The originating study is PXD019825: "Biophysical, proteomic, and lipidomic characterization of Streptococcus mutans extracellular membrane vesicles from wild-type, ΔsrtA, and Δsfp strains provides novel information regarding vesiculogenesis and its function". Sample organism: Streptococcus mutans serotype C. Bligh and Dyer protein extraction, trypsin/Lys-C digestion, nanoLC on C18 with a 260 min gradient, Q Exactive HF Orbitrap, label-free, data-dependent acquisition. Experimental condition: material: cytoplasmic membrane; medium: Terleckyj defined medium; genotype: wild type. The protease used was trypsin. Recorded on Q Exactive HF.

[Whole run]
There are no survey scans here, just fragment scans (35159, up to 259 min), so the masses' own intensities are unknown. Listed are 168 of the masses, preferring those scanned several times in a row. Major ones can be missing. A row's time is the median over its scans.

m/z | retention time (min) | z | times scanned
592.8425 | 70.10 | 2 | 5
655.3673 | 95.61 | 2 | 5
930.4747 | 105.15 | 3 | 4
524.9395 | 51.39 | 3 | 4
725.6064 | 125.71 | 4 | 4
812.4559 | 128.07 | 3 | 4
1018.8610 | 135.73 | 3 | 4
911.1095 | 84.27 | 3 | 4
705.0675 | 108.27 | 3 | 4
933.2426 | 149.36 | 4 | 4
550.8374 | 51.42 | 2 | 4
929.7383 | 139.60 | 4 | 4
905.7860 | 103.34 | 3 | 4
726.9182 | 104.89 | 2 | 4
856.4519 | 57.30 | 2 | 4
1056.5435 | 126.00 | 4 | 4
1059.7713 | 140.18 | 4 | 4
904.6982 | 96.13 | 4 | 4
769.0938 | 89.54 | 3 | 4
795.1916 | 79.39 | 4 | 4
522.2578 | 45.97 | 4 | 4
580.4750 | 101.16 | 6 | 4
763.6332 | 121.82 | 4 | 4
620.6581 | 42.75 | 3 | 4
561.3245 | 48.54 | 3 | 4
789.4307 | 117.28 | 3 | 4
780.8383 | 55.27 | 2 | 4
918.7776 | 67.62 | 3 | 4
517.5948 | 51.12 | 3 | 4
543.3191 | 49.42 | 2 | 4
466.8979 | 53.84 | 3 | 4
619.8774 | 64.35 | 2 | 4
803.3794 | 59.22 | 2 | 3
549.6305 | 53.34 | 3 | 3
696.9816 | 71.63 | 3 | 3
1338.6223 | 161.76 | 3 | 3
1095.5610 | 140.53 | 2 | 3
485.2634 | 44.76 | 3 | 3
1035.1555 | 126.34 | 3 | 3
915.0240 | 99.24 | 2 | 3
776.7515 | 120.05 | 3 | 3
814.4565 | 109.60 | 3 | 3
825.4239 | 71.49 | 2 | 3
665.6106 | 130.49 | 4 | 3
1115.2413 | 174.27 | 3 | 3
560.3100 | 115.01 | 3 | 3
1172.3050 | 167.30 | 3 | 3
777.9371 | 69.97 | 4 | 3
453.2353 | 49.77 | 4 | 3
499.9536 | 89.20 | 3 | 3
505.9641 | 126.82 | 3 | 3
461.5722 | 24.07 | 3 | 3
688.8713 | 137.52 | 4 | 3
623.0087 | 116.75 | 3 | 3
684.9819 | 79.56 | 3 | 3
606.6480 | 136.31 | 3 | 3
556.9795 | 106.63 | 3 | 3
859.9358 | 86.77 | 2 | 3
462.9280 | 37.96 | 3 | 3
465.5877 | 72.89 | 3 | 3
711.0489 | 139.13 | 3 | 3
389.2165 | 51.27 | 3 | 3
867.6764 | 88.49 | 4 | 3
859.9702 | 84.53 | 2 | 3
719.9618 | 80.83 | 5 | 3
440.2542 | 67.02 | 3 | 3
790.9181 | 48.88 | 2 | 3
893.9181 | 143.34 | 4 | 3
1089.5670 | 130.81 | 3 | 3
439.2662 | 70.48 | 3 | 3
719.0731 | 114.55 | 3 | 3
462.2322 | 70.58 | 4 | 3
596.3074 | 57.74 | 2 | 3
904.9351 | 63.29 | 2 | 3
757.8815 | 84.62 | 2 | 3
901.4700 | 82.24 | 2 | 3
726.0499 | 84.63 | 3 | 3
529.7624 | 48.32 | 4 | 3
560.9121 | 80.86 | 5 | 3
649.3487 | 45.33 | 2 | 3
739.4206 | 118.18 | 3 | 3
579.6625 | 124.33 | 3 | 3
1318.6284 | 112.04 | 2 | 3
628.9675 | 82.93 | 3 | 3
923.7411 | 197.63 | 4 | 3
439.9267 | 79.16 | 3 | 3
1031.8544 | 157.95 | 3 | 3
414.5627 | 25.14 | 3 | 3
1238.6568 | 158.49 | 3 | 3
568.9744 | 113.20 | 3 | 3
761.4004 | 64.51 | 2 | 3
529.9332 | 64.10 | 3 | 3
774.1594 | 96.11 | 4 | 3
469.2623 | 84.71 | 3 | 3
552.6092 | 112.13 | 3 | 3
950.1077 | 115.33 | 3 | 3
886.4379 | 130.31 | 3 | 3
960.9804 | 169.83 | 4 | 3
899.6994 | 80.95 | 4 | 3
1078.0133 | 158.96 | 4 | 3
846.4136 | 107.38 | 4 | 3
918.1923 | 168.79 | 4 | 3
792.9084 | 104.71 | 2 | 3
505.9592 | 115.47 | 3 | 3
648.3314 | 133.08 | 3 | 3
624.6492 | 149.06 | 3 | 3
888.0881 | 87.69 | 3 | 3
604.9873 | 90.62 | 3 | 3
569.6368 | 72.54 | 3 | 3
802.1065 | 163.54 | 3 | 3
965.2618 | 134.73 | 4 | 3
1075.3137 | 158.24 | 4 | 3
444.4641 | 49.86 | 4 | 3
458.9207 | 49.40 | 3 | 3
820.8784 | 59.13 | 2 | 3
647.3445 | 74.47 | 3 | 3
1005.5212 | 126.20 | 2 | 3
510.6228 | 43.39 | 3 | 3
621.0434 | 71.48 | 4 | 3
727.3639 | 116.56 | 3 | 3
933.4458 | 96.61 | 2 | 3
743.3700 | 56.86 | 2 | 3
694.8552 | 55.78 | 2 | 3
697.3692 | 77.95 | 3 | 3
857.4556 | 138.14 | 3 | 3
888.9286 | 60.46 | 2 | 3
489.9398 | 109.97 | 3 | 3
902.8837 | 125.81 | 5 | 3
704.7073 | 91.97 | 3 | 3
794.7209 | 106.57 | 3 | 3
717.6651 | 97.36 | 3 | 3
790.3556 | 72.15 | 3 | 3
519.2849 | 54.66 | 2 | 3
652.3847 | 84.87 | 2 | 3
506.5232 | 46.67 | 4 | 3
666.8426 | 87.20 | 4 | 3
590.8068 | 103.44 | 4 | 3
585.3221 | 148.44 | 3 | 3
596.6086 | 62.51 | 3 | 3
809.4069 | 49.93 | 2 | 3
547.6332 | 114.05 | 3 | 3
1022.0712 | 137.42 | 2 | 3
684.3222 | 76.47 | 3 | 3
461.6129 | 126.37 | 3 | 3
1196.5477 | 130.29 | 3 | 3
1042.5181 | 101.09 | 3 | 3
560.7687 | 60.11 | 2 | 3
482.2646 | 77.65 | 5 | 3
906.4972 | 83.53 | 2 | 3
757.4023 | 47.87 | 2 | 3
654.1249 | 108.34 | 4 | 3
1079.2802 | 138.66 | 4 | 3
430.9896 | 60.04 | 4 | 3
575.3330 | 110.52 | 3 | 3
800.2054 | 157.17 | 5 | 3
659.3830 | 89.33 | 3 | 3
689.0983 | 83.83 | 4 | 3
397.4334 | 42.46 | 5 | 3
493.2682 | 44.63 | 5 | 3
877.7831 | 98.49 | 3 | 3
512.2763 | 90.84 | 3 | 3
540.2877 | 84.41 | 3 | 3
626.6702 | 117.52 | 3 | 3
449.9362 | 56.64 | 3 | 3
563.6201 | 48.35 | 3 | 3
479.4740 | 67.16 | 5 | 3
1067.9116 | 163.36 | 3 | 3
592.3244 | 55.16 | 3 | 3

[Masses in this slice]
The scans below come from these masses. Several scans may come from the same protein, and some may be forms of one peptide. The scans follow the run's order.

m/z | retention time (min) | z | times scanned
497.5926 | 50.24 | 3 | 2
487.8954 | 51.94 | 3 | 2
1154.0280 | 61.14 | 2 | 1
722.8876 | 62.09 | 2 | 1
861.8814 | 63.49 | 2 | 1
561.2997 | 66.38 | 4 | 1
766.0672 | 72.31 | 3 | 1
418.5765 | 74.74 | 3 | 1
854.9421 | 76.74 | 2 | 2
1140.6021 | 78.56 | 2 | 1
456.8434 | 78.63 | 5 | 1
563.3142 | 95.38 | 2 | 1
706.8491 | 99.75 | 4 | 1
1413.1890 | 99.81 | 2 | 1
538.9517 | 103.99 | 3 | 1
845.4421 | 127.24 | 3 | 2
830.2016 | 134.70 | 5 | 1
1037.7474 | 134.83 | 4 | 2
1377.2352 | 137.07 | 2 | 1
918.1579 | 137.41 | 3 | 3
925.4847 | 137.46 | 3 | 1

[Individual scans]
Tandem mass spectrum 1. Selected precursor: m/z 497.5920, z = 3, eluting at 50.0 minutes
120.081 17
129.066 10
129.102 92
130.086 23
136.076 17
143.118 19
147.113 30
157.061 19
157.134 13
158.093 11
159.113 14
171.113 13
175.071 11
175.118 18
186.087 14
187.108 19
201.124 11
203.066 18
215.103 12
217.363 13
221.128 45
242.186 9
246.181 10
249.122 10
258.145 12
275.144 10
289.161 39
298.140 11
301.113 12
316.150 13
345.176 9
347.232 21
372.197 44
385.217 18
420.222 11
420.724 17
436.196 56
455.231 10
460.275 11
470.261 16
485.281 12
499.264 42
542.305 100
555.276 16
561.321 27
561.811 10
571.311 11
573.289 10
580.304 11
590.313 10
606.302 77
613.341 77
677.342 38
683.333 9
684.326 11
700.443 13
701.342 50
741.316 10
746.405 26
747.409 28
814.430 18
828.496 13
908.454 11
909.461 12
Fragment ions: [(175.118, "y1"), (289.161, "y3"), (436.196, "y4"), (275.144, "y5^2+"), (606.302, "y6"), (677.342, "y7"), (203.066, "b2"), (316.150, "b3"), (573.289, "b5"), (701.342, "b6"), (814.430, "b7"), (158.093, "y1-NH3"), (372.197, "y4-CH4SO"), (485.281, "y5-CH4SO"), (542.305, "y6-CH4SO"), (613.341, "y7-CH4SO"), (298.140, "b3-H2O"), (555.276, "b5-H2O"), (683.333, "b6-H2O"), (684.326, "b6-NH3"), (175.071, "a2")]
Top candidate: SDLKEQLAGLM[Oxidation]GGR
How sure: 99%
Probable co-eluting peptide: RVENPKDVLSVGQDVTVK, 4+, precursor 496.53. Ions: y1 147.113, y2 246.181, b3 385.217, b4 499.264, y5 561.321, y7 746.405

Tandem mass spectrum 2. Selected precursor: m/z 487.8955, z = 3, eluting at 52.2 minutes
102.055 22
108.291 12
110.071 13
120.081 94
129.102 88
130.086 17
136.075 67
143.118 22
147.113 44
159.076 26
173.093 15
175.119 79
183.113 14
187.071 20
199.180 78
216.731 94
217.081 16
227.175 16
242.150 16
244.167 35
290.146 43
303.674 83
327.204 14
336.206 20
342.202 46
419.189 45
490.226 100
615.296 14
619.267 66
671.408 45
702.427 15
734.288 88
Fragment ions: [(175.119, "y1"), (290.146, "y2"), (419.189, "y3"), (490.226, "y4"), (619.267, "y5"), (734.288, "y6"), (227.175, "b2"), (342.202, "b3"), (615.296, "b6"), (199.180, "a2"), (159.076, "int. AS"), (187.071, "int. DA"), (102.055, "Imm-E")]
Top candidate: IIDASDIDEAEDR
How sure: 99%

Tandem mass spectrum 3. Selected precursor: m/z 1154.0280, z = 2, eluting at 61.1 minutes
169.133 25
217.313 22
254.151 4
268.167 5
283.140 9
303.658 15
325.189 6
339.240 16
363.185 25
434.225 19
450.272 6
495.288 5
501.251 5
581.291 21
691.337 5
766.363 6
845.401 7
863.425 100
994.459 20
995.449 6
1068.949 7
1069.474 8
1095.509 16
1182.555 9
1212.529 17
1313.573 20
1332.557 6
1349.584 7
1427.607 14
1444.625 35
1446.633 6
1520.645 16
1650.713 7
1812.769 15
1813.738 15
Fragment ions: [(363.185, "y3"), (434.225, "y4"), (581.291, "y5"), (766.363, "y7"), (863.425, "y8"), (994.459, "y9"), (1212.529, "y11"), (1349.584, "y12"), (1520.645, "y14"), (1812.769, "y16"), (1068.949, "y19^2+"), (268.167, "b3"), (495.288, "b5"), (1095.509, "b10"), (1182.555, "b11"), (1313.573, "b12"), (1444.625, "b13"), (691.337, "y6-H2O"), (845.401, "y8-H2O"), (1332.557, "y12-NH3"), (1446.633, "y13-NH3"), (1427.607, "b13-NH3"), (283.140, "int. PGQ")]
Top candidate: LGPVQYEGNHSMMPGQFASEK
How sure: 99%

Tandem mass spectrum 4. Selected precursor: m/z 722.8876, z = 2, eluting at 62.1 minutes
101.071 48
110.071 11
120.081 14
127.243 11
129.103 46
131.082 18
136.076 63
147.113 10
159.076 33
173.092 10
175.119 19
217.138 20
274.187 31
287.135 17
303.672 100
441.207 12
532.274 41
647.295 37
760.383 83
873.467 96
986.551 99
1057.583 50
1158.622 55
Fragment ions: [(175.119, "y1"), (274.187, "y2"), (532.274, "y4"), (647.295, "y5"), (760.383, "y6"), (873.467, "y7"), (986.551, "y8"), (1057.583, "y9"), (159.076, "b2"), (287.135, "b3"), (441.207, "b5-H2O"), (131.082, "a2"), (173.092, "int. TA"), (101.071, "Imm-Q")]
Top candidate: SAQTALLIDEEVR
How sure: 99%

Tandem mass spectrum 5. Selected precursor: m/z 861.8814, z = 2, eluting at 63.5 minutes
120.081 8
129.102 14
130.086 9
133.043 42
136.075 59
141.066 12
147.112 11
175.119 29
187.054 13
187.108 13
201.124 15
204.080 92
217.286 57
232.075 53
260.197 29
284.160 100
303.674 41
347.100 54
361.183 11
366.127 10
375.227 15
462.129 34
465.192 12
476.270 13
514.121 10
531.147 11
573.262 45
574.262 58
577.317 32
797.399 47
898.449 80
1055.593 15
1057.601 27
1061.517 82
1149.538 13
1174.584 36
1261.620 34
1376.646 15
Fragment ions: [(147.112, "y1"), (260.197, "y2"), (375.227, "y3"), (476.270, "y4"), (577.317, "y5"), (797.399, "y7"), (898.449, "y8"), (1061.517, "y9"), (1174.584, "y10"), (1261.620, "y11"), (1376.646, "y12"), (232.075, "b2"), (347.100, "b3"), (462.129, "b4"), (129.102, "y1-H2O"), (130.086, "y1-NH3"), (531.147, "b5-H2O"), (133.043, "a1"), (204.080, "a2"), (201.124, "int. SL"), (136.075, "Imm-Y")]
Top candidate: C[Carbamidomethyl]ADDSLYTGYTTDIK
How sure: 99%

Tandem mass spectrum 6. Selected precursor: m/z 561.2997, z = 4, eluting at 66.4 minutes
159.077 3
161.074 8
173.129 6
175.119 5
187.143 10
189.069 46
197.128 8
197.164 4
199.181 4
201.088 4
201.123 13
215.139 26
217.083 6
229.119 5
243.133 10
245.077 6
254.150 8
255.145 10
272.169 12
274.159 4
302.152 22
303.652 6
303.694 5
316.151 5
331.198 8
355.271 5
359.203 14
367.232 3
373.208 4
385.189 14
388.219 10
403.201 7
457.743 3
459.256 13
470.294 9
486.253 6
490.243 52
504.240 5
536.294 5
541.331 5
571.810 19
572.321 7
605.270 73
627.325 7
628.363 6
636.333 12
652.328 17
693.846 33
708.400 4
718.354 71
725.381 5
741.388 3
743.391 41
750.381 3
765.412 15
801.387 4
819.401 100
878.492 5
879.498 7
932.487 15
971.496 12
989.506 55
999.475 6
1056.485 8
Fragment ions: [(331.198, "y3"), (388.219, "y4"), (459.256, "y5"), (536.294, "y10^2+"), (571.810, "y11^2+"), (636.333, "y12^2+"), (693.846, "y13^2+"), (750.381, "y14^2+"), (355.271, "b3"), (470.294, "b4"), (541.331, "b5"), (628.363, "b6"), (743.391, "b7"), (971.496, "b9"), (486.253, "b9^2+"), (627.325, "y12-H2O^2+"), (741.388, "y14-H2O^2+"), (725.381, "b7-H2O"), (316.151, "int. SDI")]
Top candidate: KIIDASDIDEAEDRVIAGPSK
How sure: 90%
Probable co-eluting peptide: MGLTLDMSPR, 2+, precursor 560.78. Ions: y1 175.119, b2 189.069, y2 272.169, b3 302.152, y3 359.203, b4 403.201, y4 490.243, y5 605.270, y6 718.354, y7 819.401, y8 932.487, y9 989.506

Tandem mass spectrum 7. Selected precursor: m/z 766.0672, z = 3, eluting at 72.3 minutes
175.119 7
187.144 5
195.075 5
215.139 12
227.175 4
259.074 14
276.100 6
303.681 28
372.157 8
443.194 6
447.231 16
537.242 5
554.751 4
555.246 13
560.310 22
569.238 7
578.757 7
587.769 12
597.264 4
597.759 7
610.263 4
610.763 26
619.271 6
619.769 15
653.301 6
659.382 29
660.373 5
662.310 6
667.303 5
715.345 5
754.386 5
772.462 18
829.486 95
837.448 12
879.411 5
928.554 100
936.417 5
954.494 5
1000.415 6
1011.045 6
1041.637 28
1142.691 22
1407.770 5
Fragment ions: [(175.119, "y1"), (447.231, "y4"), (560.310, "y5"), (659.382, "y6"), (772.462, "y7"), (829.486, "y8"), (928.554, "y9"), (1041.637, "y10"), (1142.691, "y11"), (837.448, "y16^2+"), (954.494, "y18^2+"), (1011.045, "y19^2+"), (276.100, "b2"), (660.373, "y13-NH3^2+"), (259.074, "b2-NH3"), (372.157, "b3-NH3"), (443.194, "b4-NH3"), (1000.415, "b9-NH3"), (569.238, "b10-NH3^2+"), (619.271, "b11-H2O^2+"), (619.769, "b11-NH3^2+"), (187.144, "int. TI-CO"), (215.139, "int. TI")]
Top candidate: QM[Oxidation]IAYHEAGHTIVGLVLSNAR
How sure: 99%

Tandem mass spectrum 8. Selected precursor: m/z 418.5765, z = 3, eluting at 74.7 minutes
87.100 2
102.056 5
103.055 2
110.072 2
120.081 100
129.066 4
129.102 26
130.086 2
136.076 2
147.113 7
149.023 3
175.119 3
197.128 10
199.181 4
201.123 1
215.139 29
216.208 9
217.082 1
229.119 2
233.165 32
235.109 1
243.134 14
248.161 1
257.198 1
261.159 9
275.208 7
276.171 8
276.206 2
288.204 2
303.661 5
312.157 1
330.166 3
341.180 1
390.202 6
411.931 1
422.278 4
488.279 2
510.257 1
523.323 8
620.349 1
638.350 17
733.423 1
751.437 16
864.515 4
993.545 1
Fragment ions: [(147.113, "y1"), (275.208, "y2"), (422.278, "y3"), (523.323, "y4"), (638.350, "y5"), (751.437, "y6"), (864.515, "y7"), (261.159, "b2"), (390.202, "b3"), (129.102, "y1-H2O"), (130.086, "y1-NH3"), (257.198, "y2-H2O"), (733.423, "y6-H2O"), (488.279, "y8-H2O^2+"), (233.165, "a2"), (201.123, "int. ID-CO"), (215.139, "int. LE-CO"), (217.082, "int. DT"), (229.119, "int. ID"), (243.134, "int. LE"), (276.171, "int. FK"), (312.157, "int. IDT-H2O"), (330.166, "int. IDT"), (102.056, "Imm-E"), (120.081, "Imm-F")]
Top candidate: FLEIIDTFKK
How sure: 99%

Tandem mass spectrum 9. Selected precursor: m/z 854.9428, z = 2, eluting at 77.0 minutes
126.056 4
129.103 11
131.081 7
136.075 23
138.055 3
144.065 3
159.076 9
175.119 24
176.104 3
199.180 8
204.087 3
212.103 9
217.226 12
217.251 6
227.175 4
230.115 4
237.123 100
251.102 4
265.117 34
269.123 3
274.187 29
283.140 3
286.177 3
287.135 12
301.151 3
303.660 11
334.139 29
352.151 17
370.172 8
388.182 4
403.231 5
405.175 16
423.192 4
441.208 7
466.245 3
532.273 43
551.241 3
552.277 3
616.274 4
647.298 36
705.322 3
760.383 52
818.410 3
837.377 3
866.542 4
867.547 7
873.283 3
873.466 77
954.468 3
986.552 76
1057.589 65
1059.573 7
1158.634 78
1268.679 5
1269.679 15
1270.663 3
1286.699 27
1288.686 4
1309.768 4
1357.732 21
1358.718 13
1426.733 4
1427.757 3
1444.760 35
Compared with scan 4, this peptide measures about 264.11 Da heavier. Recurring here: scan 4's y1, y2, y4, y5, y6, y7, y8 and y9. Moved by the same mass: that scan's b2 to 423.192 (b4 here), b3 to 551.241 (b5 here).
Fragment ions: [(175.119, "y1"), (274.187, "y2"), (403.231, "y3"), (532.273, "y4"), (647.298, "y5"), (760.383, "y6"), (873.466, "y7"), (986.552, "y8"), (1057.589, "y9"), (1158.634, "y10"), (1286.699, "y11"), (1357.732, "y12"), (1444.760, "y13"), (265.117, "b2"), (352.151, "b3"), (423.192, "b4"), (551.241, "b5"), (1268.679, "y11-H2O"), (1269.679, "y11-NH3"), (334.139, "b3-H2O"), (405.175, "b4-H2O"), (705.322, "b7-H2O"), (818.410, "b8-H2O"), (237.123, "a2"), (131.081, "int. SA-CO"), (159.076, "int. SA"), (199.180, "int. LL-CO"), (212.103, "int. QT-H2O"), (227.175, "int. LL"), (230.115, "int. QT"), (251.102, "int. YS"), (269.123, "int. SAQ-H2O"), (283.140, "int. AQT-H2O"), (286.177, "int. TAL"), (287.135, "int. SAQ"), (301.151, "int. AQT"), (388.182, "int. SAQT"), (136.075, "Imm-Y")]
Top candidate: TYSAQTALLIDEEVR
How sure: 99%

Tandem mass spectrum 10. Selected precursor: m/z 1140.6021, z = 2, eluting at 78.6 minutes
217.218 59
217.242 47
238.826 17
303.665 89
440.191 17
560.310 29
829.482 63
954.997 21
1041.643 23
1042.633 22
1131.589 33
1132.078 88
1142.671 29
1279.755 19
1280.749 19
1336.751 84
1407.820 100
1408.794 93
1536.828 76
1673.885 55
Relative to scan 7, this peptide measures about 15.99 Da lighter. The peaks in common include that scan's y5, y8, y10 and y11.
Fragment ions: [(560.310, "y5"), (829.482, "y8"), (1041.643, "y10"), (1142.671, "y11"), (1279.755, "y12"), (1336.751, "y13"), (1407.820, "y14"), (1536.828, "y15"), (1673.885, "y16"), (1131.589, "precursor-H2O^2+"), (1132.078, "precursor-NH3^2+"), (1280.749, "y12 isotope")]
Top candidate: QMIAYHEAGHTIVGLVLSNAR
How sure: 90%

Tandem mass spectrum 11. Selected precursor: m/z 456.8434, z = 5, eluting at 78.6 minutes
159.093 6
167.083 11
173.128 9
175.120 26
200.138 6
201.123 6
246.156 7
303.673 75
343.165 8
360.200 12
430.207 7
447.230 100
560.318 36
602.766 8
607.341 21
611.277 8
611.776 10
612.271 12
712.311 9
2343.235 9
Compared with scan 7, the neutral mass is about 16.00 Da lighter. Recurring here: that scan's y1, y4 and y5.
Fragment ions: [(175.120, "y1"), (246.156, "y2"), (360.200, "y3"), (447.230, "y4"), (560.318, "y5"), (430.207, "y4-NH3"), (611.277, "b11-H2O^2+"), (611.776, "b11-NH3^2+"), (173.128, "int. LS-CO"), (201.123, "int. LS")]
Top candidate: QMIAYHEAGHTIVGLVLSNAR
How sure: 90%

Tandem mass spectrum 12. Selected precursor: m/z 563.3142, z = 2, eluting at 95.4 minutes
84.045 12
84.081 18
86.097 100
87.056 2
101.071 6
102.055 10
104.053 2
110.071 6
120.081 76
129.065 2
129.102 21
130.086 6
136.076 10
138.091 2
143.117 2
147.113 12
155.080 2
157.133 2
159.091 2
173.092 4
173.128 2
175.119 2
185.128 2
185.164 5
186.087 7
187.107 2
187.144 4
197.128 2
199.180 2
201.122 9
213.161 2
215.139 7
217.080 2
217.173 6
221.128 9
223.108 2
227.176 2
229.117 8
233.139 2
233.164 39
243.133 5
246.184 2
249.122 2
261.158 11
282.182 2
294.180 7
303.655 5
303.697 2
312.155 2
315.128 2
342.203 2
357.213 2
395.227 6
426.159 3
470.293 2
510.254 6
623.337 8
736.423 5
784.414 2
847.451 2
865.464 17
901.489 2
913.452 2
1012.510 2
Against scan 8, this peptide measures about 128.09 Da lighter. Recurring here: scan 8's b2 and y1. Shifted by that mass: that scan's y3 to 294.180 (y2 here), y4 to 395.227 (y3 here), y5 to 510.254 (y4 here), y6 to 623.337 (y5 here), y7 to 736.423 (y6 here).
Fragment ions: [(147.113, "y1"), (294.180, "y2"), (395.227, "y3"), (510.254, "y4"), (623.337, "y5"), (736.423, "y6"), (865.464, "y7"), (261.158, "b2"), (129.102, "y1-H2O"), (130.086, "y1-NH3"), (847.451, "y7-H2O"), (233.164, "a2"), (199.180, "int. II-CO"), (201.122, "int. ID-CO"), (215.139, "int. LE-CO"), (217.080, "int. DT"), (221.128, "int. TF-CO"), (227.176, "int. II"), (229.117, "int. ID"), (243.133, "int. LE"), (249.122, "int. TF"), (342.203, "int. IID"), (84.045, "Imm-E-H2O"), (84.081, "Imm-K-NH3"), (86.097, "Imm-L/I"), (102.055, "Imm-E"), (120.081, "Imm-F")]
Top candidate: FLEIIDTFK
How sure: 99%

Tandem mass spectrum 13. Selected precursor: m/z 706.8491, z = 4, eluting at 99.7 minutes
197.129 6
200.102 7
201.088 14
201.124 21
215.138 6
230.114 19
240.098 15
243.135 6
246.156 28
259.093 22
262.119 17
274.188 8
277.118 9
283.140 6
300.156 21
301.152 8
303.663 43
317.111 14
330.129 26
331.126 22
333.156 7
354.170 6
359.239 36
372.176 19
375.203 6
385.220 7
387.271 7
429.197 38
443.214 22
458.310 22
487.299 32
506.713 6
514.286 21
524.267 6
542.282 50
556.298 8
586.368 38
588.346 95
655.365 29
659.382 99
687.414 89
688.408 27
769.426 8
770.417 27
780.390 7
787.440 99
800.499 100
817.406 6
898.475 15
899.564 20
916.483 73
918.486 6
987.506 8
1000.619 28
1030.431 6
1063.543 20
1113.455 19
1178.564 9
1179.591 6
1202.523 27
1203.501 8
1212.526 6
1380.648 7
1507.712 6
Fragment ions: [(246.156, "y2"), (359.239, "y3"), (487.299, "y4"), (588.346, "y5"), (659.382, "y6"), (787.440, "y7"), (1063.543, "y9"), (1178.564, "y10"), (1507.712, "y14"), (300.156, "b3"), (429.197, "b4"), (542.282, "b5"), (655.365, "b6"), (916.483, "b8"), (987.506, "b9"), (769.426, "y7-H2O"), (770.417, "y7-NH3"), (385.220, "y7-H2O^2+"), (524.267, "b5-H2O"), (898.475, "b8-H2O"), (514.286, "a5"), (200.102, "int. AQ"), (201.088, "int. AE"), (215.138, "int. EI-CO"), (230.114, "int. QT"), (243.135, "int. EI"), (259.093, "int. EE"), (262.119, "int. FN"), (277.118, "int. FE"), (283.140, "int. AQT-H2O"), (301.152, "int. AQT"), (317.111, "int. SND"), (330.129, "int. AEE"), (333.156, "int. FNA"), (372.176, "int. EEI"), (375.203, "int. IFN"), (443.214, "int. AEEI")]
Top candidate: VAEEIIFNAQTTGASNDFEQATQLAR
How sure: 99%

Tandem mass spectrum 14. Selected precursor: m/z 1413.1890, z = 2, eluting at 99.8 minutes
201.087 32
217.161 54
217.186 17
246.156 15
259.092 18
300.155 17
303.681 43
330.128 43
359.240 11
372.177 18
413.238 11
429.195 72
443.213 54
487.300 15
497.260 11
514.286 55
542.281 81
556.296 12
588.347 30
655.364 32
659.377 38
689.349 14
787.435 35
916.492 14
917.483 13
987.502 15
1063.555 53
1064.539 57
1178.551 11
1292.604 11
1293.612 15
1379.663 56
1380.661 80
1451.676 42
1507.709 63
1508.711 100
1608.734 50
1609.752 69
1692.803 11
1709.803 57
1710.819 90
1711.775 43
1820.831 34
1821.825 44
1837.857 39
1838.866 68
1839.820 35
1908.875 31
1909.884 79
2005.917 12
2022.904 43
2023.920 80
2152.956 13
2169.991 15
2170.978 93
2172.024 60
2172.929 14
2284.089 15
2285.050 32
Against scan 13, the neutral mass is about 1.00 Da heavier. The peaks in common include scan 13's b9, y2, y3, y4, y5, y6, y7 and y9. Moved by the same mass: scan 13's y14 to 1508.711.
Fragment ions: [(246.156, "y2"), (359.240, "y3"), (487.300, "y4"), (588.347, "y5"), (659.377, "y6"), (787.435, "y7"), (1063.555, "y9"), (1293.612, "y11"), (1380.661, "y12"), (1451.676, "y13"), (1508.711, "y14"), (1609.752, "y15"), (1710.819, "y16"), (1838.866, "y17"), (2023.920, "y19"), (2170.978, "y20"), (2284.089, "y21"), (300.155, "b3"), (429.195, "b4"), (542.281, "b5"), (655.364, "b6"), (916.492, "b8"), (987.502, "b9"), (1909.884, "b18"), (1692.803, "y16-H2O"), (1820.831, "y17-H2O"), (1821.825, "y17-NH3"), (2005.917, "y19-H2O"), (2152.956, "y20-H2O"), (514.286, "a5"), (201.087, "int. AE"), (259.092, "int. EE"), (330.128, "int. AEE"), (372.177, "int. EEI"), (443.213, "int. AEEI")]
Top candidate: VAEEIIFNAQTTGASN[Deamidated]DFEQATQLAR
How sure: 70%
Not ruled out: VAEEIIFNAQTTGASNDFEQ[Deamidated]ATQLAR (confidence 10%)

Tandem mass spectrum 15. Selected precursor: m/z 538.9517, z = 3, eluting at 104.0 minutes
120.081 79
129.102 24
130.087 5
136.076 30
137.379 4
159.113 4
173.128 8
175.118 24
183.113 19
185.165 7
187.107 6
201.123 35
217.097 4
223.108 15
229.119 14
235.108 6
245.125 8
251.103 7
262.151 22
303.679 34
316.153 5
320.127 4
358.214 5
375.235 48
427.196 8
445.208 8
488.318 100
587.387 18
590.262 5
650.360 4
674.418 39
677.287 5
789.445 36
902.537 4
Fragment ions: [(175.118, "y1"), (262.151, "y2"), (375.235, "y3"), (488.318, "y4"), (587.387, "y5"), (674.418, "y6"), (789.445, "y7"), (902.537, "y8"), (229.119, "b2"), (245.125, "y2-NH3"), (445.208, "b4-H2O"), (201.123, "a2"), (159.113, "int. SV-CO"), (187.107, "int. SV"), (217.097, "int. FS-H2O"), (223.108, "int. SY-CO"), (235.108, "int. FS"), (251.103, "int. SY"), (316.153, "int. SID"), (120.081, "Imm-F"), (136.076, "Imm-Y")]
Top candidate: EVFSYSIDSVLLSR
How sure: 99%

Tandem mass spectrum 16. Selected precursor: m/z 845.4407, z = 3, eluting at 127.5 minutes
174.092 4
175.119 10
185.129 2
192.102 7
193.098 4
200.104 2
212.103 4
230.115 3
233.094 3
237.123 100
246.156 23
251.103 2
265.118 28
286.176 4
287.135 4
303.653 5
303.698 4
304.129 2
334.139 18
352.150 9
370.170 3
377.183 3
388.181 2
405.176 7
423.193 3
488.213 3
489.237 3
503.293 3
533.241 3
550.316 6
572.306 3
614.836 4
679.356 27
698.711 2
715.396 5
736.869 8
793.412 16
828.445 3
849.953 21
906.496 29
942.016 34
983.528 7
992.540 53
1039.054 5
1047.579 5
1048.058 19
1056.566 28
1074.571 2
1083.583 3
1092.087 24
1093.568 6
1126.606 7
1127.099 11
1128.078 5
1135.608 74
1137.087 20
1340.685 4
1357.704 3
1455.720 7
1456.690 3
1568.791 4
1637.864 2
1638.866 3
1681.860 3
Relative to scan 9, this peptide measures about 825.43 Da heavier. Shared peaks include that scan's b2, b3 and y1. Shifted by that mass: that scan's y4 to 1357.704 (y11 here).
Fragment ions: [(175.119, "y1"), (246.156, "y2"), (489.237, "y4"), (550.316, "y9^2+"), (614.836, "y10^2+"), (1357.704, "y11"), (679.356, "y11^2+"), (736.869, "y12^2+"), (793.412, "y13^2+"), (849.953, "y14^2+"), (906.496, "y15^2+"), (942.016, "y16^2+"), (992.540, "y17^2+"), (1056.566, "y18^2+"), (1092.087, "y19^2+"), (1135.608, "y20^2+"), (265.118, "b2"), (352.150, "b3"), (983.528, "y8-NH3"), (1340.685, "y11-NH3"), (1568.791, "y13-NH3"), (1681.860, "y14-NH3"), (1048.058, "y18-NH3^2+"), (1083.583, "y19-NH3^2+"), (1126.606, "y20-H2O^2+"), (334.139, "b3-H2O"), (405.176, "b4-H2O"), (533.241, "b5-H2O"), (237.123, "a2"), (185.129, "int. AL"), (200.104, "int. AQ"), (212.103, "int. QT-H2O"), (230.115, "int. QT"), (233.094, "int. YS-H2O"), (251.103, "int. YS"), (286.176, "int. TAL"), (287.135, "int. SAQ"), (388.181, "int. SAQT"), (1127.099, "y20-H2O^2+ isotope")]
Top candidate: TYSAQTALLIDEEVRELLNEAR
How sure: 99%

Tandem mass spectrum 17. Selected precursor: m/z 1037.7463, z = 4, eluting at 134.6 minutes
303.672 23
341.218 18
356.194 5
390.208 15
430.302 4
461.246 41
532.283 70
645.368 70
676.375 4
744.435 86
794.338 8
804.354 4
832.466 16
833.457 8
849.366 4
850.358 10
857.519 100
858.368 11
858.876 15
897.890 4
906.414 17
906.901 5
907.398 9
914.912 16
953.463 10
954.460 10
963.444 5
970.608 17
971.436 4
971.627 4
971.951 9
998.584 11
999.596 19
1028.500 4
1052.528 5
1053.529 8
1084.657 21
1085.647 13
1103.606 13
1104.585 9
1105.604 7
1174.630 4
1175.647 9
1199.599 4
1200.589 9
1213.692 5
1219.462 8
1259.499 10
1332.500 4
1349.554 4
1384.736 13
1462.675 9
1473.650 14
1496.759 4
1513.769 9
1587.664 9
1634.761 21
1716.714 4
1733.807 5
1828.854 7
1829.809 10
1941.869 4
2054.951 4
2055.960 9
Fragment ions: [(390.208, "y3"), (461.246, "y4"), (532.283, "y5"), (645.368, "y6"), (744.435, "y7"), (857.519, "y8"), (970.608, "y9"), (1084.657, "y10"), (1213.692, "y11"), (1384.736, "y13"), (1513.769, "y14"), (1259.499, "b13"), (1473.650, "b15"), (1587.664, "b16"), (794.338, "b16^2+"), (1716.714, "b17"), (858.876, "b17^2+"), (1829.809, "b18"), (971.951, "b19^2+"), (2055.960, "b20"), (1028.500, "b20^2+"), (1496.759, "y14-NH3"), (850.358, "b17-NH3^2+"), (906.414, "b18-H2O^2+"), (906.901, "b18-NH3^2+"), (963.444, "b19-NH3^2+"), (341.218, "int. NII"), (907.398, "b18-NH3^2+ isotope")]
Top candidate: GAGMGGGNDEREQTLNQ[Deamidated]LLIEMDGFEGNENIIVIAATNR
How sure: 75%
Not ruled out: GAGMGGGNDEREQTLN[Deamidated]QLLIEMDGFEGNENIIVIAATNR (confidence 10%)

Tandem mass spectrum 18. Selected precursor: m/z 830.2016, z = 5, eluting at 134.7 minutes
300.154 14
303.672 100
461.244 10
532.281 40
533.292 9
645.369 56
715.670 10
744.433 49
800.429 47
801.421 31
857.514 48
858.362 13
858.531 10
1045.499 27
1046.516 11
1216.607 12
Fragment ions: [(461.244, "y4"), (532.281, "y5"), (645.369, "y6"), (744.433, "y7"), (857.514, "y8"), (1216.607, "y22^2+"), (858.362, "b17^2+")]
Top candidate: GAGMGGGNDEREQTLNQLLIEMDGFEGNENIIVIAATNR
How sure: 60%

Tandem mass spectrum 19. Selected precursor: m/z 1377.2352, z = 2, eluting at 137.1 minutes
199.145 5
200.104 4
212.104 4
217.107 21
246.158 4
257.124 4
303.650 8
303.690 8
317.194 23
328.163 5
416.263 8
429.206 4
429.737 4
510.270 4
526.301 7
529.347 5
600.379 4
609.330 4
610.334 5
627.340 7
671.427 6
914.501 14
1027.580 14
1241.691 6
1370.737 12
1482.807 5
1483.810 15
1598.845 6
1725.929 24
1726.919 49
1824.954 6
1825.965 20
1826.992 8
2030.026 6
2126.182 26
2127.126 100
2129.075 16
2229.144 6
Fragment ions: [(246.158, "y2"), (317.194, "y3"), (416.263, "y4"), (529.347, "y5"), (600.379, "y6"), (671.427, "y7"), (914.501, "y9"), (1027.580, "y10"), (1241.691, "y12"), (1370.737, "y13"), (1483.810, "y14"), (1598.845, "y15"), (1726.919, "y17"), (1825.965, "y18"), (2030.026, "y20"), (2127.126, "y21"), (199.145, "b2"), (526.301, "b5"), (627.340, "b6"), (609.330, "b6-H2O"), (200.104, "int. AQ"), (257.124, "int. QQ"), (328.163, "int. AQQ")]
Top candidate: VVAQQTPGFVGADLEN[Deamidated]VLNEAALVAAR
How sure: 95%

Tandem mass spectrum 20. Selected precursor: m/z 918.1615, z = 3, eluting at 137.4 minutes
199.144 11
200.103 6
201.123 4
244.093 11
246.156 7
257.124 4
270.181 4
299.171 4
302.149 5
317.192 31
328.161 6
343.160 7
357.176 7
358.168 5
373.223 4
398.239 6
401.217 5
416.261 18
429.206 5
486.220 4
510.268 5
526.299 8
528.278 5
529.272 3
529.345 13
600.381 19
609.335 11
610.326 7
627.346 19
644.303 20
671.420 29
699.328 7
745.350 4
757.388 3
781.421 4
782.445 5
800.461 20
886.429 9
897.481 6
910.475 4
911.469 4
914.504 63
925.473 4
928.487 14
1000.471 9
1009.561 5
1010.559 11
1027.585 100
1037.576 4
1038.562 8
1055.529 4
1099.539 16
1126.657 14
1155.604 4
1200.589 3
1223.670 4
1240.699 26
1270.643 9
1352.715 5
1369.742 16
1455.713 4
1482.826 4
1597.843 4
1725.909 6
Against scan 19, this peptide measures about 0.99 Da lighter. The peaks in common include scan 19's y2, y3, y4, y5, y6, y7, y9 and y10. Moved by the same mass: scan 19's y12 to 1240.699, y13 to 1369.742, y14 to 1482.826, y15 to 1597.843.
Fragment ions: [(246.156, "y2"), (317.192, "y3"), (416.261, "y4"), (529.345, "y5"), (600.381, "y6"), (671.420, "y7"), (800.461, "y8"), (914.504, "y9"), (1027.585, "y10"), (1126.657, "y11"), (1240.699, "y12"), (1369.742, "y13"), (1482.826, "y14"), (1597.843, "y15"), (199.144, "b2"), (270.181, "b3"), (398.239, "b4"), (526.299, "b5"), (627.346, "b6"), (781.421, "b8"), (928.487, "b9"), (1155.604, "b12"), (1270.643, "b13"), (782.445, "y8-H2O"), (897.481, "y9-NH3"), (1010.559, "y10-NH3"), (1223.670, "y12-NH3"), (1352.715, "y13-NH3"), (609.335, "b6-H2O"), (910.475, "b9-H2O"), (911.469, "b9-NH3"), (200.103, "int. AQ"), (244.093, "int. EN"), (257.124, "int. QQ"), (299.171, "int. VAQ"), (302.149, "int. PGF"), (328.161, "int. AQQ"), (343.160, "int. ENV"), (357.176, "int. LEN"), (401.217, "int. PGFV"), (429.206, "int. AQQT")]
Top candidate: VVAQQTPGFVGADLENVLNEAALVAAR
How sure: 99%

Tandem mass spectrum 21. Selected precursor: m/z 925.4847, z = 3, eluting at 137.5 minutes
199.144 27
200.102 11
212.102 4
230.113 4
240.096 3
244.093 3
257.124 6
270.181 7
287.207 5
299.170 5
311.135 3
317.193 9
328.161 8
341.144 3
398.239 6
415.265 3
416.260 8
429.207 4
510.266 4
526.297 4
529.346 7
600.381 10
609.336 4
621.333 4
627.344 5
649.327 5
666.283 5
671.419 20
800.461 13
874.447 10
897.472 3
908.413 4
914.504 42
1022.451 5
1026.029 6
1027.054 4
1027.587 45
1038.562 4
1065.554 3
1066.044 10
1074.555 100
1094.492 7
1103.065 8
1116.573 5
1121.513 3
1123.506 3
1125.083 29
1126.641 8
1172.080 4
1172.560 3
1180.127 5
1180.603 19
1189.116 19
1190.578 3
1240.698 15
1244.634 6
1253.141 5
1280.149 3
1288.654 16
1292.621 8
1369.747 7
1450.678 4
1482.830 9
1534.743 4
Compared with scan 20, the neutral mass is about 21.97 Da heavier. Recurring here: scan 20's y6, y7, y8, y9, y10, y12, y13 and y14. Shifted by that mass: scan 20's b13 to 1292.621.
Fragment ions: [(317.193, "y3"), (416.260, "y4"), (529.346, "y5"), (600.381, "y6"), (671.419, "y7"), (800.461, "y8"), (914.504, "y9"), (1027.587, "y10"), (1240.698, "y12"), (1369.747, "y13"), (1482.830, "y14"), (874.447, "y17^2+"), (1026.029, "y20^2+"), (1074.555, "y21^2+"), (1125.083, "y22^2+"), (1189.116, "y23^2+"), (1253.141, "y24^2+"), (1288.654, "y25^2+"), (199.144, "b2"), (270.181, "b3"), (398.239, "b4"), (526.297, "b5"), (627.344, "b6"), (1292.621, "b13"), (1534.743, "b15"), (897.472, "y9-NH3"), (1065.554, "y21-H2O^2+"), (1066.044, "y21-NH3^2+"), (1116.573, "y22-NH3^2+"), (1180.603, "y23-NH3^2+"), (1244.634, "y24-NH3^2+"), (1280.149, "y25-NH3^2+"), (609.336, "b6-H2O"), (200.102, "int. AQ"), (212.102, "int. QT-H2O"), (230.113, "int. QT"), (244.093, "int. EN"), (257.124, "int. QQ"), (299.170, "int. VAQ"), (328.161, "int. AQQ"), (429.207, "int. AQQT")]
Top candidate: VVAQQTPGFVGADLENVLNEAALVAAR with a sodium ion in place of a proton (+21.982 Da) (unlocalised)
How sure: 90%

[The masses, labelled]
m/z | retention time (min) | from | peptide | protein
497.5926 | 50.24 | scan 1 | SDLKEQLAGLM[Oxidation]GGR | ftsH
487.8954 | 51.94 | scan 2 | IIDASDIDEAEDR | ftsH
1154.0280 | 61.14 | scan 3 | LGPVQYEGNHSMMPGQFASEK | ftsH
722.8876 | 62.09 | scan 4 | SAQTALLIDEEVR | ftsH
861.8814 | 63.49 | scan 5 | C[Carbamidomethyl]ADDSLYTGYTTDIK | GIY-YIG domain-containing protein (Q8DV84)
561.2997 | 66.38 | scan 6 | KIIDASDIDEAEDRVIAGPSK | ftsH
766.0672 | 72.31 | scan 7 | QM[Oxidation]IAYHEAGHTIVGLVLSNAR | ftsH
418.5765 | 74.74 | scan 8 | FLEIIDTFKK | GIY-YIG domain-containing protein (Q8DV84)
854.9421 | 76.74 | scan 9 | TYSAQTALLIDEEVR | ftsH
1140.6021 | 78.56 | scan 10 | QMIAYHEAGHTIVGLVLSNAR | ftsH
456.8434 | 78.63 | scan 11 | QMIAYHEAGHTIVGLVLSNAR | ftsH
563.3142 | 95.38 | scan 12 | FLEIIDTFK | GIY-YIG domain-containing protein (Q8DV84)
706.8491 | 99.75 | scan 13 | VAEEIIFNAQTTGASNDFEQATQLAR | ftsH
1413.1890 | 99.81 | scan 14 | VAEEIIFNAQTTGASN[Deamidated]DFEQATQLAR (uncertain) | ftsH, if the peptide is right
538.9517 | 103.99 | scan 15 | EVFSYSIDSVLLSR | GIY-YIG domain-containing protein (Q8DV84)
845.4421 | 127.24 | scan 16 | TYSAQTALLIDEEVRELLNEAR | ftsH
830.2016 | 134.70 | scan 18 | GAGMGGGNDEREQTLNQLLIEMDGFEGNENIIVIAATNR (uncertain) | ftsH, if the peptide is right
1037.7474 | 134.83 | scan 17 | GAGMGGGNDEREQTLNQ[Deamidated]LLIEMDGFEGNENIIVIAATNR (site uncertain) | ftsH
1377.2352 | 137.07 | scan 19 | VVAQQTPGFVGADLEN[Deamidated]VLNEAALVAAR | ftsH
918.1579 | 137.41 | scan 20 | VVAQQTPGFVGADLENVLNEAALVAAR | ftsH
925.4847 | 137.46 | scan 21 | VVAQQTPGFVGADLENVLNEAALVAAR + a sodium ion in place of a proton (+21.982 Da) (site open) | ftsH

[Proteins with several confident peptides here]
- Scans 1, 2, 3, 4, 6, 7, 9, 10, 11, 13, 16, 17, 19, 20 and 21: 11 peptides of ATP-dependent zinc metalloprotease FtsH (ftsH, Q8DWM7). These scans cover residues 295-333, 382-408, 412-432, 443-463, 494-533 and 545-587 of its 656 residues. Scans 14 and 18 may belong here too.
- Scans 5, 8, 12 and 15: 4 peptides of GIY-YIG domain-containing protein (SMU_621c, Q8DV84). These scans cover residues 27-40, 178-187 and 259-273 of its 339 residues.